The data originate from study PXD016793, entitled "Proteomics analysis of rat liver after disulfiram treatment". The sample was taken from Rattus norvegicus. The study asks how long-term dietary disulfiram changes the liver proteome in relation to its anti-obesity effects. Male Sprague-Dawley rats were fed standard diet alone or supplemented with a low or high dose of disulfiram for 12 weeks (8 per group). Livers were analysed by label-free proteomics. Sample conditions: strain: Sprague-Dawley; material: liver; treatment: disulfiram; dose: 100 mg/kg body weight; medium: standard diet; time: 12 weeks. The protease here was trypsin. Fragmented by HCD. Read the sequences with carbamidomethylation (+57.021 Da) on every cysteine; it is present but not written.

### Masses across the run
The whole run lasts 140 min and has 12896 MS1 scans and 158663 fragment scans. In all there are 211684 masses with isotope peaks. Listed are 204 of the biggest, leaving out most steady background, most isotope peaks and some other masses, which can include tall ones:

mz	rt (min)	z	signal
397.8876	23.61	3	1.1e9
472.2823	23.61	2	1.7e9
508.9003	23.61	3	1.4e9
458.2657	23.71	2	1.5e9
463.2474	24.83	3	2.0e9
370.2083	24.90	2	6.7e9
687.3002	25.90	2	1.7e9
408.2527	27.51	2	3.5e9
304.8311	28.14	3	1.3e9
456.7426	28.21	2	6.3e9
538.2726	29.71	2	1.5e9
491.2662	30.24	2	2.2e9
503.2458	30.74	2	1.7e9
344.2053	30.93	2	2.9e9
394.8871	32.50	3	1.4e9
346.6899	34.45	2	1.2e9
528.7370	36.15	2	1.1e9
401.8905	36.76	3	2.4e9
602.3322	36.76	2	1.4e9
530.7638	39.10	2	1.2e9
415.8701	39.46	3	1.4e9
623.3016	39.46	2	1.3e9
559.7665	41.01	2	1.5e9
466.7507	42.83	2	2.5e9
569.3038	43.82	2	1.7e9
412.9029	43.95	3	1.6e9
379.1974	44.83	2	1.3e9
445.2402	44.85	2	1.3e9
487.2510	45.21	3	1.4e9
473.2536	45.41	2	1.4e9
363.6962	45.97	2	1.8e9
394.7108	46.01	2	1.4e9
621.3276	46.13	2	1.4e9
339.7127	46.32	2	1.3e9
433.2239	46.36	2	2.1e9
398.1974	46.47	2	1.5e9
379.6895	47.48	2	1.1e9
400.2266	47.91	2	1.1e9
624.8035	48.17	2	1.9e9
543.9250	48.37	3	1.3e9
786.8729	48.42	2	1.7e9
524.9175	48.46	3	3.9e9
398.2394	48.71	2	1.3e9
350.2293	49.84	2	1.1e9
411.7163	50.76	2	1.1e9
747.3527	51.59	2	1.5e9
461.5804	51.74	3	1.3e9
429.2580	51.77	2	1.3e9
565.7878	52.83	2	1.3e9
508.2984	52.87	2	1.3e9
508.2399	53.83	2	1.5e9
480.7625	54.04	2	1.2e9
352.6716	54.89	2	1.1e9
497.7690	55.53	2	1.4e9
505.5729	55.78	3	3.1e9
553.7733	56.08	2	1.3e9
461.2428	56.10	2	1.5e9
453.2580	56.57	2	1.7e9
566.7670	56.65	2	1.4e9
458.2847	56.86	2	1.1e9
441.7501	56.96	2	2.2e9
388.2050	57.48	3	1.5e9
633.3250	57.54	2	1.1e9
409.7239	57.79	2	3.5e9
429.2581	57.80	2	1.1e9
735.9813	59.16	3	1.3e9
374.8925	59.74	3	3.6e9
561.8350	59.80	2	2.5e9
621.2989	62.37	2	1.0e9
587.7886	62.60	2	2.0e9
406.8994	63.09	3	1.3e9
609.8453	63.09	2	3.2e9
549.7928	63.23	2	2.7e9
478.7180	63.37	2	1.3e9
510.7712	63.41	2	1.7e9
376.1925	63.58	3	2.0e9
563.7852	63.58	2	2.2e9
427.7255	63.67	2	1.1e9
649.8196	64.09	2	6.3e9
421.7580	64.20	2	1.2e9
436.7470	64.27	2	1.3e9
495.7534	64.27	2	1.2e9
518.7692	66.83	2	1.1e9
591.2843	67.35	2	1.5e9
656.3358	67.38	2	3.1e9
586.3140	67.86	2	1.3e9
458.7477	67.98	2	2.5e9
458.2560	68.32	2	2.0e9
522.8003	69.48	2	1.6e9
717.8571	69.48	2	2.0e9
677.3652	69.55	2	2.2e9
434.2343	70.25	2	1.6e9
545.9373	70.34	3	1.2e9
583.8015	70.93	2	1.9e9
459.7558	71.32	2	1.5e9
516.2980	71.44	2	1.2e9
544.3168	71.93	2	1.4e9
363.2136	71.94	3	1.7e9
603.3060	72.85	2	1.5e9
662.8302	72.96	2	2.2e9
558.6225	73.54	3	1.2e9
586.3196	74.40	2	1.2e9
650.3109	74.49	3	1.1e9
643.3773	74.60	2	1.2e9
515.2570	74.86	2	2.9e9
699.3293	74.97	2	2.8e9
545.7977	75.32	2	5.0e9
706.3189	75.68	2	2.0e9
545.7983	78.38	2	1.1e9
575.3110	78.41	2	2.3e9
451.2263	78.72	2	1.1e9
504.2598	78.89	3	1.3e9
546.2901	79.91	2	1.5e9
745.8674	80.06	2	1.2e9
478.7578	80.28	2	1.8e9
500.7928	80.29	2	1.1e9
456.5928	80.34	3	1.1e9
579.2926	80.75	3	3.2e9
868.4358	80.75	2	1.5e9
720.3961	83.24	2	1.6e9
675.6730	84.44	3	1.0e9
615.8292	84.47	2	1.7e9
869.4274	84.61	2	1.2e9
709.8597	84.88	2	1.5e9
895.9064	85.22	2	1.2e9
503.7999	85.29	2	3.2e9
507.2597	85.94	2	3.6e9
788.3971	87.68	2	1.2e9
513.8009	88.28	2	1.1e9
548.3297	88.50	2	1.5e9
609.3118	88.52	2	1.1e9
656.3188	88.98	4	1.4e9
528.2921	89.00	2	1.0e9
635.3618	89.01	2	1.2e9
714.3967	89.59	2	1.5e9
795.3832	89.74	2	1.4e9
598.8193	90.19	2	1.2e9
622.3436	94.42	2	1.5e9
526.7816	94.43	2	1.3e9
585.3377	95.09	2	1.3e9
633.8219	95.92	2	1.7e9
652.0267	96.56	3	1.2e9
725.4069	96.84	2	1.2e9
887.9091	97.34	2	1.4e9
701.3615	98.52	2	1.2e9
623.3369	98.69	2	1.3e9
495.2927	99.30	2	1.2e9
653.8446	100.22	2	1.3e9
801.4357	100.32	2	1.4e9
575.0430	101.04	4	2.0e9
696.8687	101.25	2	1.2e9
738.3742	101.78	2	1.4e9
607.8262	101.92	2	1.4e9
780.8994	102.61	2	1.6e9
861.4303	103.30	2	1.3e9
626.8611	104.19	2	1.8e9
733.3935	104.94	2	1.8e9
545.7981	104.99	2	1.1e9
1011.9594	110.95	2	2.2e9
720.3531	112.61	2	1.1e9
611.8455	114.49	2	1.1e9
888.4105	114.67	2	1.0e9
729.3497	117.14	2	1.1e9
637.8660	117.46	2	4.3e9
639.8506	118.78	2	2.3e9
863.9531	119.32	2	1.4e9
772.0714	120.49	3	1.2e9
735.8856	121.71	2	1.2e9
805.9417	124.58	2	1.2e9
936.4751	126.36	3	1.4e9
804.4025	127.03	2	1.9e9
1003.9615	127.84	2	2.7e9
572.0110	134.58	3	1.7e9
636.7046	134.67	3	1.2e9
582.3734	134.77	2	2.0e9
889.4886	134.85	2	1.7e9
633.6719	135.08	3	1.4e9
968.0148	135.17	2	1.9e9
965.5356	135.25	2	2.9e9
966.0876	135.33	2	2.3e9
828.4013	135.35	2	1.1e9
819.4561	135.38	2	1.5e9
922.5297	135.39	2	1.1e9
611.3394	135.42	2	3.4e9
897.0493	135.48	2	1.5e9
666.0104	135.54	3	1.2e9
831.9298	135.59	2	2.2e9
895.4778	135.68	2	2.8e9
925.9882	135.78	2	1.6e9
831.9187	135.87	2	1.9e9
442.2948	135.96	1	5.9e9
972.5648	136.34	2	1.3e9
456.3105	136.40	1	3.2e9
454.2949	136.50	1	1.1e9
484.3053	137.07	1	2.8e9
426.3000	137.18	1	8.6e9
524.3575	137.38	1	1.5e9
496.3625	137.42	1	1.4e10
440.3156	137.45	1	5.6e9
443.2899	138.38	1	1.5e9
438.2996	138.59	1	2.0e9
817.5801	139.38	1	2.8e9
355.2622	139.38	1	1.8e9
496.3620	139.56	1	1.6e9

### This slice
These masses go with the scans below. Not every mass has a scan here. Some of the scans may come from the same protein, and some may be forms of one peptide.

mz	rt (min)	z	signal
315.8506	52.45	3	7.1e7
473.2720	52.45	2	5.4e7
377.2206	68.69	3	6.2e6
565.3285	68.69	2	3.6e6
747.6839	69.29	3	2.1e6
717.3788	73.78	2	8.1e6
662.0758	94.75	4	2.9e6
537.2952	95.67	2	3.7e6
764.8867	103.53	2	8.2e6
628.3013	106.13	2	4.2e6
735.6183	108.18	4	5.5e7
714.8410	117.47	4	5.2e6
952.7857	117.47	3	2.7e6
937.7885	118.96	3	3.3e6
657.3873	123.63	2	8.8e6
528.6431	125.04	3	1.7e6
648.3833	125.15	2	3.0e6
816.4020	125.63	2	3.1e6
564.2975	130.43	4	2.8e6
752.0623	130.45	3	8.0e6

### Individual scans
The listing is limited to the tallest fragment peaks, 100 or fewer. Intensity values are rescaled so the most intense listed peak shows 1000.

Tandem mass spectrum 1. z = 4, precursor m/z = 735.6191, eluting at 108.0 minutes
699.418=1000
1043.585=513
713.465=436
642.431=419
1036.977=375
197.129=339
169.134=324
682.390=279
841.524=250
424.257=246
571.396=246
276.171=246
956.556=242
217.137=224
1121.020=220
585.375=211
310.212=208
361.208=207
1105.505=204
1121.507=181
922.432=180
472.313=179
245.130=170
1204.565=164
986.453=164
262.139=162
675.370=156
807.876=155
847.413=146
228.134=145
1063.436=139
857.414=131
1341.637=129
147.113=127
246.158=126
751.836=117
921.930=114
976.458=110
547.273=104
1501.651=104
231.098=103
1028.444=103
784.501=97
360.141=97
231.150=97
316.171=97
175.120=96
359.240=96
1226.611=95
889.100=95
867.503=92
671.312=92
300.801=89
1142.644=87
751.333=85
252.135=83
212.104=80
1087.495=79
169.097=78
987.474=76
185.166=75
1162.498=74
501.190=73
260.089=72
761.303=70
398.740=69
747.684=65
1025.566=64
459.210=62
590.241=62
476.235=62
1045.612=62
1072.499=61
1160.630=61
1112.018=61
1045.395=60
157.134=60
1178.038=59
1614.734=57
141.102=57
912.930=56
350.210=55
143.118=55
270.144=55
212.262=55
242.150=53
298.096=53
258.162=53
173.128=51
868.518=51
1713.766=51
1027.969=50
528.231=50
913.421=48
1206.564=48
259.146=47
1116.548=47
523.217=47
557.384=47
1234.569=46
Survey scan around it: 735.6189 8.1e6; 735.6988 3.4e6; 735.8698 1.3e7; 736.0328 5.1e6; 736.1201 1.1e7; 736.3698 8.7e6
Best hit: KFPVLNPATEEVICHVEEGDKADVDK (prob. 50%); KFPVINPATEEVICHVEEGDKADVDK (prob. 50%)
From: Aldehyde dehydrogenase 1A1 (Aldh1a1, P51647) (or a close relative)
Interpreted peaks for the leading candidate: 141.102: internal-PA-CO | 147.113: y(1) | 169.097: internal-PA | 169.134: internal-PV-CO | 197.129: internal-PV | 212.104: internal-NP | 228.134: b(4)-NH3²⁺ | 231.098: internal-TE | 245.130: internal-FP | 252.135: internal-PAT-H2O | 258.162: b(2)-H2O | 259.146: b(2)-NH3 | 262.139: y(2) | 270.144: internal-PAT | 276.171: b(2) | 298.096: internal-CH | 310.212: internal-PVL | 350.210: b(6)²⁺ | 360.141: internal-TEE | 361.208: y(3) | 398.740: b(7)²⁺ | 424.257: internal-PVLN | 459.210: y(4)-NH3 | 476.235: y(4) | 528.231: internal-PATEE | 547.273: y(5) | 557.384: a(5) | 585.375: b(5) | 671.312: y(12)²⁺ | 675.370: y(6) | 682.390: b(6)-NH3 | 699.418: b(6) | 747.684: y(20)³⁺ | 751.333: y(13)²⁺ | 751.836: y(13)²⁺ iso1 | 807.876: y(14)²⁺ | 847.413: y(8) | 857.414: y(15)²⁺ | 867.503: b(8) | 912.930: y(16)-H2O²⁺ | 913.421: y(16)-NH3²⁺ | 921.930: y(16)²⁺ | 922.432: y(16)²⁺ iso1 | 976.458: y(9) | 986.453: y(17)²⁺ | 1027.969: y(18)-H2O²⁺ | 1036.977: y(18)²⁺ | 1072.499: y(19)²⁺ | 1087.495: y(10)-H2O | 1105.505: y(10) | 1112.018: y(20)-H2O²⁺ | 1121.020: y(20)²⁺ | 1178.038: y(21)²⁺ | 1204.565: y(11) | 1234.569: y(22)²⁺ | 1341.637: y(12) | 1501.651: y(13) | 1614.734: y(14)

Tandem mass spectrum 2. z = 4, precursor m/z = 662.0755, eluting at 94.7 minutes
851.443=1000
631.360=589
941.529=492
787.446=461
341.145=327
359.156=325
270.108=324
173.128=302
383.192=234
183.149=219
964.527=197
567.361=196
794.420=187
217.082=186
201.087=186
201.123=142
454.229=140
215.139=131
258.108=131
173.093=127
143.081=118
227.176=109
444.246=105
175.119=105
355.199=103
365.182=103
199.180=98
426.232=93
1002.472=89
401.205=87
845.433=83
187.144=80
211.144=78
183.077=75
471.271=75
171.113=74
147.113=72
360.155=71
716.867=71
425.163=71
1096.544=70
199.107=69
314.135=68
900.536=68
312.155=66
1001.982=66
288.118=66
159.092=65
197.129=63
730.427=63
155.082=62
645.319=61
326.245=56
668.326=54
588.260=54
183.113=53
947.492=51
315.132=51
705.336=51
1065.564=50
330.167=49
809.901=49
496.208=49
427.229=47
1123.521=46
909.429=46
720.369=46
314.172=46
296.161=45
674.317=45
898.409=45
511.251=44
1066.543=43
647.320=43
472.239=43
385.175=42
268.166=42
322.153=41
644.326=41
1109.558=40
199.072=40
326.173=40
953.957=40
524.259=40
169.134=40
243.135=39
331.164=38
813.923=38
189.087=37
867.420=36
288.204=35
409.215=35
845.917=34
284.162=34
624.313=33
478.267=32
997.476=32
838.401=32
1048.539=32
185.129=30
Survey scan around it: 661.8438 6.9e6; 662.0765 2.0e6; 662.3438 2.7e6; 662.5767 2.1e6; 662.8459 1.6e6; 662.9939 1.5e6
Best hit: EALSIEPTDAWSVHTVAHIHEM[Oxidation]R (prob. 90%)
From: Tetratricopeptide repeat protein 38 (Ttc38, D4ACL2)
Interpreted peaks: 159.092: immonium W | 173.093: a(2) | 175.119: y(1) | 183.077: b(2)-H2O | 201.087: b(2) | 296.161: b(3)-H2O | 314.172: b(3) | 322.153: y(2) | 383.192: b(4)-H2O | 401.205: b(4) | 524.259: y(4)-CH4SO | 588.260: y(4) | 668.326: y(17)³⁺ | 716.867: y(12)²⁺ | 809.901: y(13)²⁺ | 838.401: y(6) | 845.433: y(14)²⁺ | 909.429: y(7) | 1001.982: y(17)²⁺ | 1109.558: y(9)
Further peaks fit a co-eluting peptide: AADTIGYPVM[Oxidation]IR, charge 2, m/z 661.84; its peaks: 143.081: b(2) | 258.108: b(3) | 288.204: y(2) | 359.156: b(4) | 472.239: b(5) | 631.360: y(5) | 794.420: y(6) | 851.443: y(7) | 964.527: y(8)

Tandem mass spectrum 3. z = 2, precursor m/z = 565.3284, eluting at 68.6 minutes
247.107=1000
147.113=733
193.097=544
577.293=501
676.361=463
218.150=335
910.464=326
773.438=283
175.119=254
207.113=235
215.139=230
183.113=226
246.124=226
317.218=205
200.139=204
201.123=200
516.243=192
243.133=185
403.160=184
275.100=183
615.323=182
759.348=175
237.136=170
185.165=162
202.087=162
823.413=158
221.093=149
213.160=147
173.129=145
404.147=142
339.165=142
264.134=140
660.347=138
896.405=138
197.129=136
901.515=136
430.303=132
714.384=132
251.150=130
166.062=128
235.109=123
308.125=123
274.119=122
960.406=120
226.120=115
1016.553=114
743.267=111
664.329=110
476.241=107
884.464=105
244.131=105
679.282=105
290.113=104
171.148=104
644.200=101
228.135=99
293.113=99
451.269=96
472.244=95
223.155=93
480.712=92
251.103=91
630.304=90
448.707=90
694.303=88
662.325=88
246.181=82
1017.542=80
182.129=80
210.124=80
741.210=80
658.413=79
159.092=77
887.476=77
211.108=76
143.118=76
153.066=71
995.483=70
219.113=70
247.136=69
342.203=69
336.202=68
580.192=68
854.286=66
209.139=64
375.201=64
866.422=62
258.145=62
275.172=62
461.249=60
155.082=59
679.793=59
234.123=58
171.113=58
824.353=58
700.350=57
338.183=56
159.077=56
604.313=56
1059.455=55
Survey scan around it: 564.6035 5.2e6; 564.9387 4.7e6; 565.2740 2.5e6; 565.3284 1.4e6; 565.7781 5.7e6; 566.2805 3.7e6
Best hit: LDKDLDLAVK (prob. 99%)
From: Tetratricopeptide repeat protein 38 (Ttc38, D4ACL2)
Interpreted peaks: 147.113: y(1) | 201.123: a(2) | 211.108: b(2)-H2O | 246.181: y(2) | 317.218: y(3) | 430.303: y(4) | 451.269: y(8)²⁺ | 472.244: b(4) | 658.413: y(6) | 700.350: b(6) | 773.438: y(7) | 884.464: b(8) | 1016.553: y(9)
Further peaks fit a co-eluting peptide: GYSFVTTAER, charge 2, m/z 565.78; its peaks: 175.119: y(1) | 221.093: b(2) | 308.125: b(3) | 375.201: y(3) | 577.293: y(5) | 676.361: y(6) | 910.464: y(8)

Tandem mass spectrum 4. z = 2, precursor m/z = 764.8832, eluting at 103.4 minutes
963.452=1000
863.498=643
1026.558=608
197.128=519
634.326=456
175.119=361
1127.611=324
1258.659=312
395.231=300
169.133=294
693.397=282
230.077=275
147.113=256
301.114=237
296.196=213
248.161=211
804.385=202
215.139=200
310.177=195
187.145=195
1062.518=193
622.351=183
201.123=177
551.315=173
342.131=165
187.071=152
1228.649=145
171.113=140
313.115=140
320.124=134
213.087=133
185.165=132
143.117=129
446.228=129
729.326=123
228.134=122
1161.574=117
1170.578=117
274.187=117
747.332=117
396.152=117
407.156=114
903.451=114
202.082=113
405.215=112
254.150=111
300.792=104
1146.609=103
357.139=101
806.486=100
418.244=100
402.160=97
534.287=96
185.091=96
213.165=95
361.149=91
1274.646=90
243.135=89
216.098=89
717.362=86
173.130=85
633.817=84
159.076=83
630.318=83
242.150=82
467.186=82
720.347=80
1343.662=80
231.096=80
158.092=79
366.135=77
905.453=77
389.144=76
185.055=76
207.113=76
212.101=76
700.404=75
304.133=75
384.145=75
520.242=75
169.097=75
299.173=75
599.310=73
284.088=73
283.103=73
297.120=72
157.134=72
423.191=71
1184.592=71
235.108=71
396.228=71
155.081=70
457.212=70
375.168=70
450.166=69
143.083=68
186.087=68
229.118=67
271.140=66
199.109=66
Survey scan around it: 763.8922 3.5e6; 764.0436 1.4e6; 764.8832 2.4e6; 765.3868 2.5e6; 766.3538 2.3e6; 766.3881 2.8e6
Best hit: AN[Deamidated]NTTYGLAAGVFTK (prob. 80%); ANN[Deamidated]TTYGLAAGVFTK (prob. 15%)
From: Aldehyde dehydrogenase 1A1 (Aldh1a1, P51647)
Interpreted peaks for the leading candidate: 147.113: y(1) | 159.076: a(2) | 187.071: b(2) | 228.134: internal-AGV | 242.150: internal-GLA | 248.161: y(2) | 283.103: b(3)-H2O | 284.088: b(3)-NH3 | 299.173: internal-AAGV | 301.114: b(3) | 384.145: b(4)-H2O | 395.231: y(3) | 402.160: b(4) | 405.215: internal-YGLA | 423.191: internal-TTYG | 534.287: y(5)-NH3 | 551.315: y(5) | 622.351: y(6) | 693.397: y(7) | 806.486: y(8) | 863.498: y(9) | 1026.558: y(10) | 1127.611: y(11) | 1228.649: y(12)

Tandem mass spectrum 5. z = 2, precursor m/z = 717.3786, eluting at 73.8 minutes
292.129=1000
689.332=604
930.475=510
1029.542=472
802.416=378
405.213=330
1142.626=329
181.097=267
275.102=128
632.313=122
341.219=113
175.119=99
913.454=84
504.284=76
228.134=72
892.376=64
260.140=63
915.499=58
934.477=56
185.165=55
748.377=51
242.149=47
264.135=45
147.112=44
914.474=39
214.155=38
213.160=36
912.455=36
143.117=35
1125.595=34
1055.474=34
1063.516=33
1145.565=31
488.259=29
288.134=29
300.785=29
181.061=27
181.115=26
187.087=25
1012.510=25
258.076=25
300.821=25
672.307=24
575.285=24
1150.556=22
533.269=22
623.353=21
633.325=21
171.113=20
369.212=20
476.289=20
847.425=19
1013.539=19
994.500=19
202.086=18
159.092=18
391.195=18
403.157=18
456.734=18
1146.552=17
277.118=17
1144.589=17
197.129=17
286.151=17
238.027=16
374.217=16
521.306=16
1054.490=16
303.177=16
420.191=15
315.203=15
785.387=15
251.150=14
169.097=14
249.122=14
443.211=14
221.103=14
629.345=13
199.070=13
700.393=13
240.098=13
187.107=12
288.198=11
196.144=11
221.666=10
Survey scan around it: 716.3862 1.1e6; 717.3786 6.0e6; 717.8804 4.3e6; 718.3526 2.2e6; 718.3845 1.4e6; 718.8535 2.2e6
Best hit: YQIVQIGGSNAQR (prob. 99%)
From: Tetratricopeptide repeat protein 38 (Ttc38, D4ACL2)
Interpreted peaks: 143.117: internal-IG-CO | 171.113: internal-IG | 175.119: y(1) | 185.165: internal-IV-CO | 213.160: internal-IV | 214.155: internal-QI-CO | 228.134: internal-VQ | 242.149: internal-QI | 264.135: a(2) | 275.102: b(2)-NH3 | 286.151: y(2)-NH3 | 292.129: b(2) | 303.177: y(2) | 341.219: internal-QIV | 374.217: y(3) | 405.213: b(3) | 456.734: y(9)-H2O²⁺ | 476.289: a(4) | 488.259: y(4) | 504.284: b(4) | 575.285: y(5) | 632.313: y(6) | 672.307: y(7)-NH3 | 689.332: y(7) | 785.387: y(8)-NH3 | 802.416: y(8) | 913.454: y(9)-NH3 | 930.475: y(9) | 1012.510: y(10)-NH3 | 1029.542: y(10) | 1125.595: y(11)-NH3 | 1142.626: y(11)

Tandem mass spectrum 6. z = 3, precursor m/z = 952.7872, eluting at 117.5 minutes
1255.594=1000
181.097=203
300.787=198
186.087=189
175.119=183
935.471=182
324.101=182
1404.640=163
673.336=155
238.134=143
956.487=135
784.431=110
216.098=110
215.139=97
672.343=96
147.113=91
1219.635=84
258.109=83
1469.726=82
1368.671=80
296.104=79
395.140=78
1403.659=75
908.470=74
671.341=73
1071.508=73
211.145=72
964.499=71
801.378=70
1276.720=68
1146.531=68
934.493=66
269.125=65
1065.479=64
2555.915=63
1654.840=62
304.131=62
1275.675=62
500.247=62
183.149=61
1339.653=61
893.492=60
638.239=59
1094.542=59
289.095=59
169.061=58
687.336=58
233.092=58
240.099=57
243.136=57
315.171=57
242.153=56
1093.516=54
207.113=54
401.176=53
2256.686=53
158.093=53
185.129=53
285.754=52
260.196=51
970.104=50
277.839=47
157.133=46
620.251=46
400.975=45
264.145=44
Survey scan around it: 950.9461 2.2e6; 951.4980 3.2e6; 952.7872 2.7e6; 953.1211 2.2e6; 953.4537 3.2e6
Best hit: YCAGWADKIHGQTIPSDGDIFTFTR (prob. 99%)
From: Aldehyde dehydrogenase 1A1 (Aldh1a1, P51647)
Interpreted peaks: 158.093: y(1)-NH3 | 175.119: y(1) | 289.095: internal-CAG | 296.104: a(2) | 324.101: b(2) | 395.140: b(3) | 638.239: b(5) | 671.341: y(5) | 784.431: y(6) | 801.378: b(14)²⁺ | 956.487: y(8) | 1065.479: b(9) | 1071.508: y(9) | 1093.516: b(20)²⁺ | 1255.594: y(11) | 1368.671: y(12) | 1469.726: y(13)

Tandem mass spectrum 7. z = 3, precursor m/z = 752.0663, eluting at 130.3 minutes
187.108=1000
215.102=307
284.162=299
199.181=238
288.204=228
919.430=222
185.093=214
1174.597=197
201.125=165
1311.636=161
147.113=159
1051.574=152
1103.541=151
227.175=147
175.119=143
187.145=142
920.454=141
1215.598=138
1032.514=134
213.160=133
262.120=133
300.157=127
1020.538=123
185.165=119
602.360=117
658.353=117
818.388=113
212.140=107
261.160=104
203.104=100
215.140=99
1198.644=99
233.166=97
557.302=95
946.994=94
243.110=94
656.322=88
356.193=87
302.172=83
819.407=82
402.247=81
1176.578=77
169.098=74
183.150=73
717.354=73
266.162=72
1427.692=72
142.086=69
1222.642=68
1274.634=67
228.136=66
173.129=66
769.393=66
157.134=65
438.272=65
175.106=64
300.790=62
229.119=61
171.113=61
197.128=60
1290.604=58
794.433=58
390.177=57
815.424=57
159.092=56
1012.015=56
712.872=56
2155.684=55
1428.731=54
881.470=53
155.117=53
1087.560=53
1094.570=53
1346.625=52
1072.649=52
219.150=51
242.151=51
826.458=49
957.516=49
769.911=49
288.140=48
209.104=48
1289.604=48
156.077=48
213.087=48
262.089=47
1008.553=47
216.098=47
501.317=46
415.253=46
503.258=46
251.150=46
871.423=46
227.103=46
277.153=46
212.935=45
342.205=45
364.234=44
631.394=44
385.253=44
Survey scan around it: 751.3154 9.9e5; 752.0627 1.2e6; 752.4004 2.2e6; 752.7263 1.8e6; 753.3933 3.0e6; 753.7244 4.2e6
Best hit: DVFNQLLIHAALTCTSSVHK (prob. 90%)
From: Tetratricopeptide repeat protein 38 (Ttc38, D4ACL2)
Interpreted peaks: 147.113: y(1) | 187.108: a(2) | 215.102: b(2) | 266.162: y(2)-H2O | 356.193: internal-NQL | 364.234: internal-LIH | 390.177: internal-FNQ | 503.258: internal-FNQL | 557.302: y(5) | 656.322: y(12)²⁺ | 658.353: y(6) | 712.872: y(13)²⁺ | 717.354: b(6) | 818.388: y(7) | 881.470: y(16)-NH3²⁺ | 919.430: y(8) | 946.994: y(17)²⁺ | 1012.015: y(18)-NH3²⁺ | 1020.538: y(18)²⁺ | 1032.514: y(9) | 1103.541: y(10) | 1174.597: y(11) | 1222.642: b(11) | 1311.636: y(12)

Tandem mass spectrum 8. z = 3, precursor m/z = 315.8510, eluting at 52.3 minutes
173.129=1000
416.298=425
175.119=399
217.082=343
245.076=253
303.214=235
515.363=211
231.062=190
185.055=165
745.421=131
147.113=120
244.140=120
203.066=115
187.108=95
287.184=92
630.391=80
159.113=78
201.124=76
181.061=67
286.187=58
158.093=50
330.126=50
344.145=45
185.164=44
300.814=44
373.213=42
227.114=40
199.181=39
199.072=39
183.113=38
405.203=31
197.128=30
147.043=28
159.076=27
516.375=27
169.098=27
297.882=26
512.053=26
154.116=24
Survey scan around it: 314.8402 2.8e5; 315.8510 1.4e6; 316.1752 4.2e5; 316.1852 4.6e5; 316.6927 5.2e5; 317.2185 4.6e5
Best hit: SIDDVIKR (prob. 99%)
From: Aldehyde dehydrogenase 1A1 (Aldh1a1, P51647)
Interpreted peaks: 158.093: y(1)-NH3 | 173.129: a(2) | 175.119: y(1) | 183.113: b(2)-H2O | 201.124: b(2) | 203.066: internal-DD-CO | 231.062: internal-DD | 286.187: y(2)-NH3 | 303.214: y(2) | 344.145: internal-IDD | 373.213: y(6)²⁺ | 416.298: y(3) | 515.363: y(4) | 630.391: y(5) | 745.421: y(6)

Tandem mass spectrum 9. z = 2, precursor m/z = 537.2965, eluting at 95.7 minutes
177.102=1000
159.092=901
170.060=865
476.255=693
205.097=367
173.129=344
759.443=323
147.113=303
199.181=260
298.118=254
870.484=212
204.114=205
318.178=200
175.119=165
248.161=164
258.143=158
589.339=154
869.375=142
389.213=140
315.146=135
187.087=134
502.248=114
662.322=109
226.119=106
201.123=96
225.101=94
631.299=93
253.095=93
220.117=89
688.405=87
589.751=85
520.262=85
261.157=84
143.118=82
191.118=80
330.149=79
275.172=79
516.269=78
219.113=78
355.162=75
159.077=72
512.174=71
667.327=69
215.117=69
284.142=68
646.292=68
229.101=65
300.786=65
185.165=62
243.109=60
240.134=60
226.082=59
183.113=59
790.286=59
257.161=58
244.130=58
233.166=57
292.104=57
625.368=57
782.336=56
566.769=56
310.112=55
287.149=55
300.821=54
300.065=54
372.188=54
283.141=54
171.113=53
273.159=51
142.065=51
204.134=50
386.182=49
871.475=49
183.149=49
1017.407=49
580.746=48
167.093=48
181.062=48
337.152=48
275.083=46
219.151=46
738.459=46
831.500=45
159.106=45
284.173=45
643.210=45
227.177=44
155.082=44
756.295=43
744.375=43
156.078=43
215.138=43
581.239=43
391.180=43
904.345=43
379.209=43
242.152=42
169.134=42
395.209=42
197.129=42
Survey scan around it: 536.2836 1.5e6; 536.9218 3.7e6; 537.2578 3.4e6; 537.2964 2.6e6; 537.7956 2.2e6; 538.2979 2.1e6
Best hit: WQAVLPMTK (prob. 99%)
From: Tetratricopeptide repeat protein 38 (Ttc38, D4ACL2)
Interpreted peaks: 147.113: y(1) | 159.092: immonium W | 248.161: y(2) | 287.149: a(2) | 298.118: b(2)-NH3 | 315.146: b(2) | 330.149: internal-PMT | 386.182: b(3) | 476.255: y(4) | 589.339: y(5) | 688.405: y(6) | 759.443: y(7) | 870.484: y(8)-NH3

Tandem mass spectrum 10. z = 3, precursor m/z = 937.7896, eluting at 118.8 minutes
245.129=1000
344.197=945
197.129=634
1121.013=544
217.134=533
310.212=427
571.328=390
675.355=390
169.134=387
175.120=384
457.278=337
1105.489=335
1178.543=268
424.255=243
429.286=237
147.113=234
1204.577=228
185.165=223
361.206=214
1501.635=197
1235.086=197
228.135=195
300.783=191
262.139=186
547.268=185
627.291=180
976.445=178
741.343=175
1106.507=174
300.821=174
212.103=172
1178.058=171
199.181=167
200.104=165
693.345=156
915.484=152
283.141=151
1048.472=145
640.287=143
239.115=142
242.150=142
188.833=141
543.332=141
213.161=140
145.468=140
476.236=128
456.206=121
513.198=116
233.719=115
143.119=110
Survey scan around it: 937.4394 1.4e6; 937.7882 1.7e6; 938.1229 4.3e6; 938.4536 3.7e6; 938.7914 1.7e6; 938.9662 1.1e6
Best hit: FPVLNPATEEVICHVEEGDKADVDK (prob. 50%); FPVINPATEEVICHVEEGDKADVDK (prob. 50%)
From: Aldehyde dehydrogenase 1A1 (Aldh1a1, P51647) (or a close relative)
Interpreted peaks for the leading candidate: 147.113: y(1) | 169.134: internal-PV-CO | 185.165: internal-VL-CO | 197.129: internal-PV | 212.103: internal-NP | 213.161: internal-VL | 217.134: a(2) | 228.135: internal-LN | 245.129: b(2) | 262.139: y(2) | 283.141: internal-NPA | 310.212: internal-PVL | 344.197: b(3) | 361.206: y(3) | 424.255: internal-PVLN | 429.286: a(4) | 457.278: b(4) | 476.236: y(4) | 547.268: y(5) | 571.328: b(5) | 627.291: internal-PATEEV | 675.355: y(6) | 976.445: y(9) | 1105.489: y(10) | 1121.013: y(20)²⁺ | 1178.058: y(21)²⁺ | 1204.577: y(11) | 1501.635: y(13)

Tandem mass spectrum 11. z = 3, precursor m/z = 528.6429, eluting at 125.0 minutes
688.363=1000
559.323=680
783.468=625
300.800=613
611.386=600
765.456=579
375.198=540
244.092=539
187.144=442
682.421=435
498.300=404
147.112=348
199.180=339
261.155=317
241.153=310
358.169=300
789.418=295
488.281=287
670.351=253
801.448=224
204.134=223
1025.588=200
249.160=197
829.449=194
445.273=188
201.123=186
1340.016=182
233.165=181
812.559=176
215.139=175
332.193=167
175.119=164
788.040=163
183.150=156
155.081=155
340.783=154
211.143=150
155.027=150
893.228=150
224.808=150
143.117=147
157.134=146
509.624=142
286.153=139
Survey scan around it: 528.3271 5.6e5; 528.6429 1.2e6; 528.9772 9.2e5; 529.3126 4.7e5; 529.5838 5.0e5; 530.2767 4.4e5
Best hit: DRLLLATIEAINGGK (prob. 99%)
From: Aldehyde dehydrogenase 1A1 (Aldh1a1, P51647)
Interpreted peaks: 147.112: y(1) | 187.144: internal-TI-CO | 204.134: y(2) | 215.139: internal-TI | 261.155: y(3) | 358.169: y(4)-NH3 | 375.198: y(4) | 488.281: y(5) | 498.300: b(4) | 559.323: y(6) | 611.386: b(5) | 670.351: y(7)-H2O | 682.421: b(6) | 688.363: y(7) | 765.456: b(7)-H2O | 783.468: b(7) | 801.448: y(8) | 1025.588: b(9)

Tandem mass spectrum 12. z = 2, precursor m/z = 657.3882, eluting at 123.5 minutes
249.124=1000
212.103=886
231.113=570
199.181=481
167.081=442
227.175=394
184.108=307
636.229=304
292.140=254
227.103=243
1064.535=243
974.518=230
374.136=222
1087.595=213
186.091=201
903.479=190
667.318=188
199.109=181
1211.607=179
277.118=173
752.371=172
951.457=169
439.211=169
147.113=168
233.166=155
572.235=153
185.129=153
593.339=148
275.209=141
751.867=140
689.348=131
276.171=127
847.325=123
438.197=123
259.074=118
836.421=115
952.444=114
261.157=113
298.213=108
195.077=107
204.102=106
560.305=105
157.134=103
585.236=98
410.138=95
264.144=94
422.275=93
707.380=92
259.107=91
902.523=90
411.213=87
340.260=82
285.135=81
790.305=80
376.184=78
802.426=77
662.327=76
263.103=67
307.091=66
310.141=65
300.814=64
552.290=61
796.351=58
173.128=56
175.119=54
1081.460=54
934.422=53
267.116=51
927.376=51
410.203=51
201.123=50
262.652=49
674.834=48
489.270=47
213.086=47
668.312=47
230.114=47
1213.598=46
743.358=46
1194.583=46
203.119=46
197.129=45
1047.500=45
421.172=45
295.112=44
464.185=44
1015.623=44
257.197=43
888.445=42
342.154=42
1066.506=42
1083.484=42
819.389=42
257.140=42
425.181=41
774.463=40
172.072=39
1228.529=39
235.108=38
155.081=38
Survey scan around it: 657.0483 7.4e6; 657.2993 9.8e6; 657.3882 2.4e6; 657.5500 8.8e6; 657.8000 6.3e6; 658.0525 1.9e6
Best hit: LLLATIEAIN[Deamidated]GGK (prob. 98%)
From: Aldehyde dehydrogenase 1A1 (Aldh1a1, P51647)
Interpreted peaks: 147.113: y(1) | 199.181: a(2) | 227.175: b(2) | 261.157: y(3) | 340.260: b(3) | 376.184: y(4) | 489.270: y(5) | 560.305: y(6) | 689.348: y(7) | 802.426: y(8) | 903.479: y(9) | 974.518: y(10) | 1087.595: y(11)

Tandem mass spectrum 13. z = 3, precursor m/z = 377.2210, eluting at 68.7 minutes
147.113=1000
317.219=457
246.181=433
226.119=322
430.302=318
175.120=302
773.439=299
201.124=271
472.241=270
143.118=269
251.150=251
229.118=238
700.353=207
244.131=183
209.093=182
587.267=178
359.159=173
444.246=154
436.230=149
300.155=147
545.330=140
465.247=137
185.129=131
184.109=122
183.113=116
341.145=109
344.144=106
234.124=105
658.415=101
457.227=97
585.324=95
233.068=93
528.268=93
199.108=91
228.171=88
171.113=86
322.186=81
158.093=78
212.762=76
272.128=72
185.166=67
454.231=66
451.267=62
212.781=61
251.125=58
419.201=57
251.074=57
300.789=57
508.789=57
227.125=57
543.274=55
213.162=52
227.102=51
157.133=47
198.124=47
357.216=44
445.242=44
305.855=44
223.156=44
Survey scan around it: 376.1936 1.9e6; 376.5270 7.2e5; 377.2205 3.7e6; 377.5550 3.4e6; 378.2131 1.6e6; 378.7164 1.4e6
The same neutral mass as scan 3, in a different charge state and at about the same time. The peaks in common include that scan's b(6), y(1), y(2), y(3), y(4), y(6), y(7) and y(8)²⁺.
Best hit: LDKDLDLAVK (prob. 99%)
From: Tetratricopeptide repeat protein 38 (Ttc38, D4ACL2)
Interpreted peaks: 143.118: internal-AV-CO | 147.113: y(1) | 157.133: internal-LA-CO | 171.113: internal-AV | 185.129: internal-LA | 201.124: a(2) | 228.171: y(2)-H2O | 229.118: b(2) | 244.131: internal-DK | 246.181: y(2) | 300.155: internal-DLA | 317.219: y(3) | 344.144: internal-DLD | 357.216: b(3) | 359.159: internal-DKD | 430.302: y(4) | 444.246: a(4) | 451.267: y(8)²⁺ | 454.231: b(4)-H2O | 457.227: internal-DLDL | 472.241: b(4) | 508.789: y(9)²⁺ | 545.330: y(5) | 585.324: b(5) | 658.415: y(6) | 700.353: b(6) | 773.439: y(7)

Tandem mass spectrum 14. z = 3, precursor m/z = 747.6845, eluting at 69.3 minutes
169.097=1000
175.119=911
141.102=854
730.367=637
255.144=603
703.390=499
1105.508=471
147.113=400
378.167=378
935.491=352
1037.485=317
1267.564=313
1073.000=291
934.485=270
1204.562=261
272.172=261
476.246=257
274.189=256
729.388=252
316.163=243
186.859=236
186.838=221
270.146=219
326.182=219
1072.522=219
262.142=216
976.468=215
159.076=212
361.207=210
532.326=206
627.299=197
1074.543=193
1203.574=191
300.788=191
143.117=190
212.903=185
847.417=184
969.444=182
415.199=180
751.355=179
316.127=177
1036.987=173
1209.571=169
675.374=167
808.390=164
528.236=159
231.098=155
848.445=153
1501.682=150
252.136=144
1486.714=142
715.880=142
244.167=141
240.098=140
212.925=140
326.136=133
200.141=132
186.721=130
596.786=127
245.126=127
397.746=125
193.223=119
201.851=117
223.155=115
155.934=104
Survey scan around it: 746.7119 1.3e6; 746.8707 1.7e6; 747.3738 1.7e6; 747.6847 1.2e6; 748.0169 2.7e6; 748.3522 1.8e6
Best hit: PATEEVICHVEEGDKADVDK (prob. 99%)
From: Aldehyde dehydrogenase 1A1 (Aldh1a1, P51647) (or a close relative)
Interpreted peaks: 141.102: a(2) | 147.113: y(1) | 169.097: b(2) | 252.136: b(3)-H2O | 262.142: y(2) | 270.146: b(3) | 361.207: y(3) | 415.199: y(8)-H2O²⁺ | 476.246: y(4) | 528.236: b(5) | 627.299: b(6) | 675.374: y(6) | 847.417: y(8) | 976.468: y(9) | 1036.987: y(18)²⁺ | 1037.485: b(9) | 1072.522: y(19)²⁺ | 1105.508: y(10) | 1204.562: y(11) | 1501.682: y(13)

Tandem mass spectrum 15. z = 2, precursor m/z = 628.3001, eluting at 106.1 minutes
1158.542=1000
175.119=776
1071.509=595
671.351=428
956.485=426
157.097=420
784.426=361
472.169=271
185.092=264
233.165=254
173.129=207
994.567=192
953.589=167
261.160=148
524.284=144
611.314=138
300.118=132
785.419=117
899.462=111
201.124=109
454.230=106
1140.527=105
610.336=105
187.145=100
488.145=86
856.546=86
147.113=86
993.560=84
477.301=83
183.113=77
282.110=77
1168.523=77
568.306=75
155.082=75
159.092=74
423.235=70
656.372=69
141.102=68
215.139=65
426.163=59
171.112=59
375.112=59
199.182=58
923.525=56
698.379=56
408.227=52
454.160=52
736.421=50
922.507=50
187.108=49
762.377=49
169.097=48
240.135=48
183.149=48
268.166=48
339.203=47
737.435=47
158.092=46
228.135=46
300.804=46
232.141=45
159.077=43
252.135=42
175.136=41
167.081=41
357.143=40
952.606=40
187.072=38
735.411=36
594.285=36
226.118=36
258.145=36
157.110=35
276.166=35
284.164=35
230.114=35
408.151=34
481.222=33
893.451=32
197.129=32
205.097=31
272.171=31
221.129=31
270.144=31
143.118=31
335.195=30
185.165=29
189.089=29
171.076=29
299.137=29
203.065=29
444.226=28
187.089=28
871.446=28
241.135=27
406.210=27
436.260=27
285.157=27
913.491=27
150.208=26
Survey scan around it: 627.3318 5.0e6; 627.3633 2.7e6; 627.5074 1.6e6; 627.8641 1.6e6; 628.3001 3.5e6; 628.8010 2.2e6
Relative to scan 6, the neutral mass is about 1600.75 Da lighter. Shared peaks include scan 6's y(1), y(5), y(8) and y(9).
Best hit: PSDGDIFTFTR (prob. 99%)
From: Aldehyde dehydrogenase 1A1 (Aldh1a1, P51647)
Interpreted peaks: 157.097: a(2) | 157.110: y(1)-H2O | 158.092: y(1)-NH3 | 167.081: b(2)-H2O | 175.119: y(1) | 185.092: b(2) | 203.065: internal-SD | 233.165: internal-IF-CO | 261.160: internal-IF | 276.166: y(2) | 282.110: b(3)-H2O | 300.118: b(3) | 357.143: b(4) | 375.112: internal-SDGD | 406.210: y(3)-NH3 | 423.235: y(3) | 454.160: b(5)-H2O | 472.169: b(5) | 524.284: y(4) | 671.351: y(5) | 899.462: y(7) | 956.485: y(8) | 1071.509: y(9) | 1140.527: y(10)-H2O | 1158.542: y(10)

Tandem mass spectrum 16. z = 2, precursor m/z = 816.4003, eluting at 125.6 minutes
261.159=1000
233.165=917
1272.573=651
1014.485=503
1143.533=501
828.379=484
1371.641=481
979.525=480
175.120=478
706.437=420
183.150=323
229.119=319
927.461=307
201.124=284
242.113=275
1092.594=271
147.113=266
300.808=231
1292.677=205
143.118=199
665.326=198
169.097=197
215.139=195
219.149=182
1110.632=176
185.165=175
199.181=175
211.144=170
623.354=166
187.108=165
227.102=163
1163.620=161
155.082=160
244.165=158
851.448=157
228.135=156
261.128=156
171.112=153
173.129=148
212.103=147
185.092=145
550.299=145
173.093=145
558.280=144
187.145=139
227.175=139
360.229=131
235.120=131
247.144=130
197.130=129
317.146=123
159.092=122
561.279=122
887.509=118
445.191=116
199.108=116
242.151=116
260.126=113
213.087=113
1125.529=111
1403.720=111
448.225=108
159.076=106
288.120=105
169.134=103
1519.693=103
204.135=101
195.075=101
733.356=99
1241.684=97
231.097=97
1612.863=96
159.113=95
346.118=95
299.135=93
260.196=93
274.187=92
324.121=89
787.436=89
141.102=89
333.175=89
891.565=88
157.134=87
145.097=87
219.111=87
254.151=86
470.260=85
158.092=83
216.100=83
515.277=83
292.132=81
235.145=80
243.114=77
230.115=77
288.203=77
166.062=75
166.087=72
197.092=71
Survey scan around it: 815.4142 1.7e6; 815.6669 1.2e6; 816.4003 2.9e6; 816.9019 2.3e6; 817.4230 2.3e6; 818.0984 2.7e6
Best hit: IFVEESVYDEFVR (prob. 99%)
From: Aldehyde dehydrogenase 1A1 (Aldh1a1, P51647)
Interpreted peaks: 158.092: y(1)-NH3 | 175.120: y(1) | 233.165: a(2) | 261.159: b(2) | 274.187: y(2) | 360.229: b(3) | 445.191: internal-VEES | 550.299: y(4) | 665.326: y(5) | 927.461: y(7) | 1014.485: y(8) | 1125.529: y(9)-H2O | 1143.533: y(9) | 1272.573: y(10) | 1371.641: y(11)

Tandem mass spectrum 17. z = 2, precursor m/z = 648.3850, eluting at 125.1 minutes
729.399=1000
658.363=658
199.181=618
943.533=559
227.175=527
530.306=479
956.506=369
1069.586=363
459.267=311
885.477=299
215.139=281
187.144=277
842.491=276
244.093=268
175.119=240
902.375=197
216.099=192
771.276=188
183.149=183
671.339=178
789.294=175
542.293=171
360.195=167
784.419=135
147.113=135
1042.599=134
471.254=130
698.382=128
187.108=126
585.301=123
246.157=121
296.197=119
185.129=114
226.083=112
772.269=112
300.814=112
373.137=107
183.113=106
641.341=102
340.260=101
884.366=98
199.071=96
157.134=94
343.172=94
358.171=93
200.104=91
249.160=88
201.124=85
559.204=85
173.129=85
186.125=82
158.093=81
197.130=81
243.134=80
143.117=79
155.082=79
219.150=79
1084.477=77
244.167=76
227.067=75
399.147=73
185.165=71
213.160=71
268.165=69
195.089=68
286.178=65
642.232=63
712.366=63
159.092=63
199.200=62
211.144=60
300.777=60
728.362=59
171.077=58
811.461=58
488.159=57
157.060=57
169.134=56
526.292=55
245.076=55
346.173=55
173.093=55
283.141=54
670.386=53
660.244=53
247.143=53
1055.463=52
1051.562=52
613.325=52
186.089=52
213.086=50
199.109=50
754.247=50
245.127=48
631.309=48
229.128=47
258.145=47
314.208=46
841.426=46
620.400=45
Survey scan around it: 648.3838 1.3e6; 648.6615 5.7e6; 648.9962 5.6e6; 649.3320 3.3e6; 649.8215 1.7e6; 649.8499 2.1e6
Against scan 12, the neutral mass is about 18.01 Da lighter. Recurring here: that scan's b(2), b(3) and y(1). Moved by the same mass: that scan's y(4) to 358.171, y(5) to 471.254, y(6) to 542.293, y(7) to 671.339, y(8) to 784.419.
Best hit: LLLATIEAIN[Ammonia-loss]GGK (prob. 70%)
From: Aldehyde dehydrogenase 1A1 (Aldh1a1, P51647), if the peptide is right
Interpreted peaks: 147.113: y(1) | 186.125: y(2)-H2O | 187.108: y(2)-NH3 | 199.181: a(2) | 227.175: b(2) | 268.165: internal-LAT-H2O | 286.178: internal-LAT | 340.260: b(3) | 358.171: y(4) | 471.254: y(5) | 526.292: y(11)-H2O²⁺ | 542.293: y(6) | 671.339: y(7) | 784.419: y(8) | 885.477: y(9) | 956.506: y(10) | 1069.586: y(11)

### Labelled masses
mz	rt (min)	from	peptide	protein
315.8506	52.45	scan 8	SIDDVIKR	Aldh1a1
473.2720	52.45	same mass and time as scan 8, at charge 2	SIDDVIKR	Aldh1a1
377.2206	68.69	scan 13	LDKDLDLAVK	Ttc38
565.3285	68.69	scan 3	LDKDLDLAVK	Ttc38
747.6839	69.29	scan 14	PATEEVICHVEEGDKADVDK	Aldh1a1 (or a close relative)
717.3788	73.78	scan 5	YQIVQIGGSNAQR	Ttc38
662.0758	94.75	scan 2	EALSIEPTDAWSVHTVAHIHEM[Oxidation]R	Ttc38
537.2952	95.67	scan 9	WQAVLPMTK	Ttc38
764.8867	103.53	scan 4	AN[Deamidated]NTTYGLAAGVFTK (site uncertain)	Aldh1a1
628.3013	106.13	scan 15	PSDGDIFTFTR	Aldh1a1
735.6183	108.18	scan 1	KFPVLNPATEEVICHVEEGDKADVDK (I or L uncertain)	Aldh1a1 (or a close relative)
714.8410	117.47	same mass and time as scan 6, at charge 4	YCAGWADKIHGQTIPSDGDIFTFTR	Aldh1a1
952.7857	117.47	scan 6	YCAGWADKIHGQTIPSDGDIFTFTR	Aldh1a1
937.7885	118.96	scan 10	FPVLNPATEEVICHVEEGDKADVDK (I or L uncertain)	Aldh1a1 (or a close relative)
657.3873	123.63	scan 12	LLLATIEAIN[Deamidated]GGK	Aldh1a1
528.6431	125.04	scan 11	DRLLLATIEAINGGK	Aldh1a1
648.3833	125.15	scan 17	LLLATIEAIN[Ammonia-loss]GGK (uncertain)	Aldh1a1, if the peptide is right
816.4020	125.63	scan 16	IFVEESVYDEFVR	Aldh1a1
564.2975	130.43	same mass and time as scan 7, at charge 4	DVFNQLLIHAALTCTSSVHK	Ttc38
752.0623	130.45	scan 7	DVFNQLLIHAALTCTSSVHK	Ttc38

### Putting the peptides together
- Scans 1, 4, 6, 8, 10, 11, 12, 14, 15 and 16: 10 peptides of Aldehyde dehydrogenase 1A1 (Aldh1a1, P51647). These scans cover residues 37-62, 99-113, 132-156, 309-321 and 413-435 of its 501 residues. 3 of the peptides could also come from a close relative. Scan 17 may belong here too.
- Scans 2, 3, 5, 7, 9 and 13: 5 peptides of Tetratricopeptide repeat protein 38 (Ttc38, D4ACL2). These scans cover residues 128-137, 248-270, 356-364 and 446-478 of its 512 residues.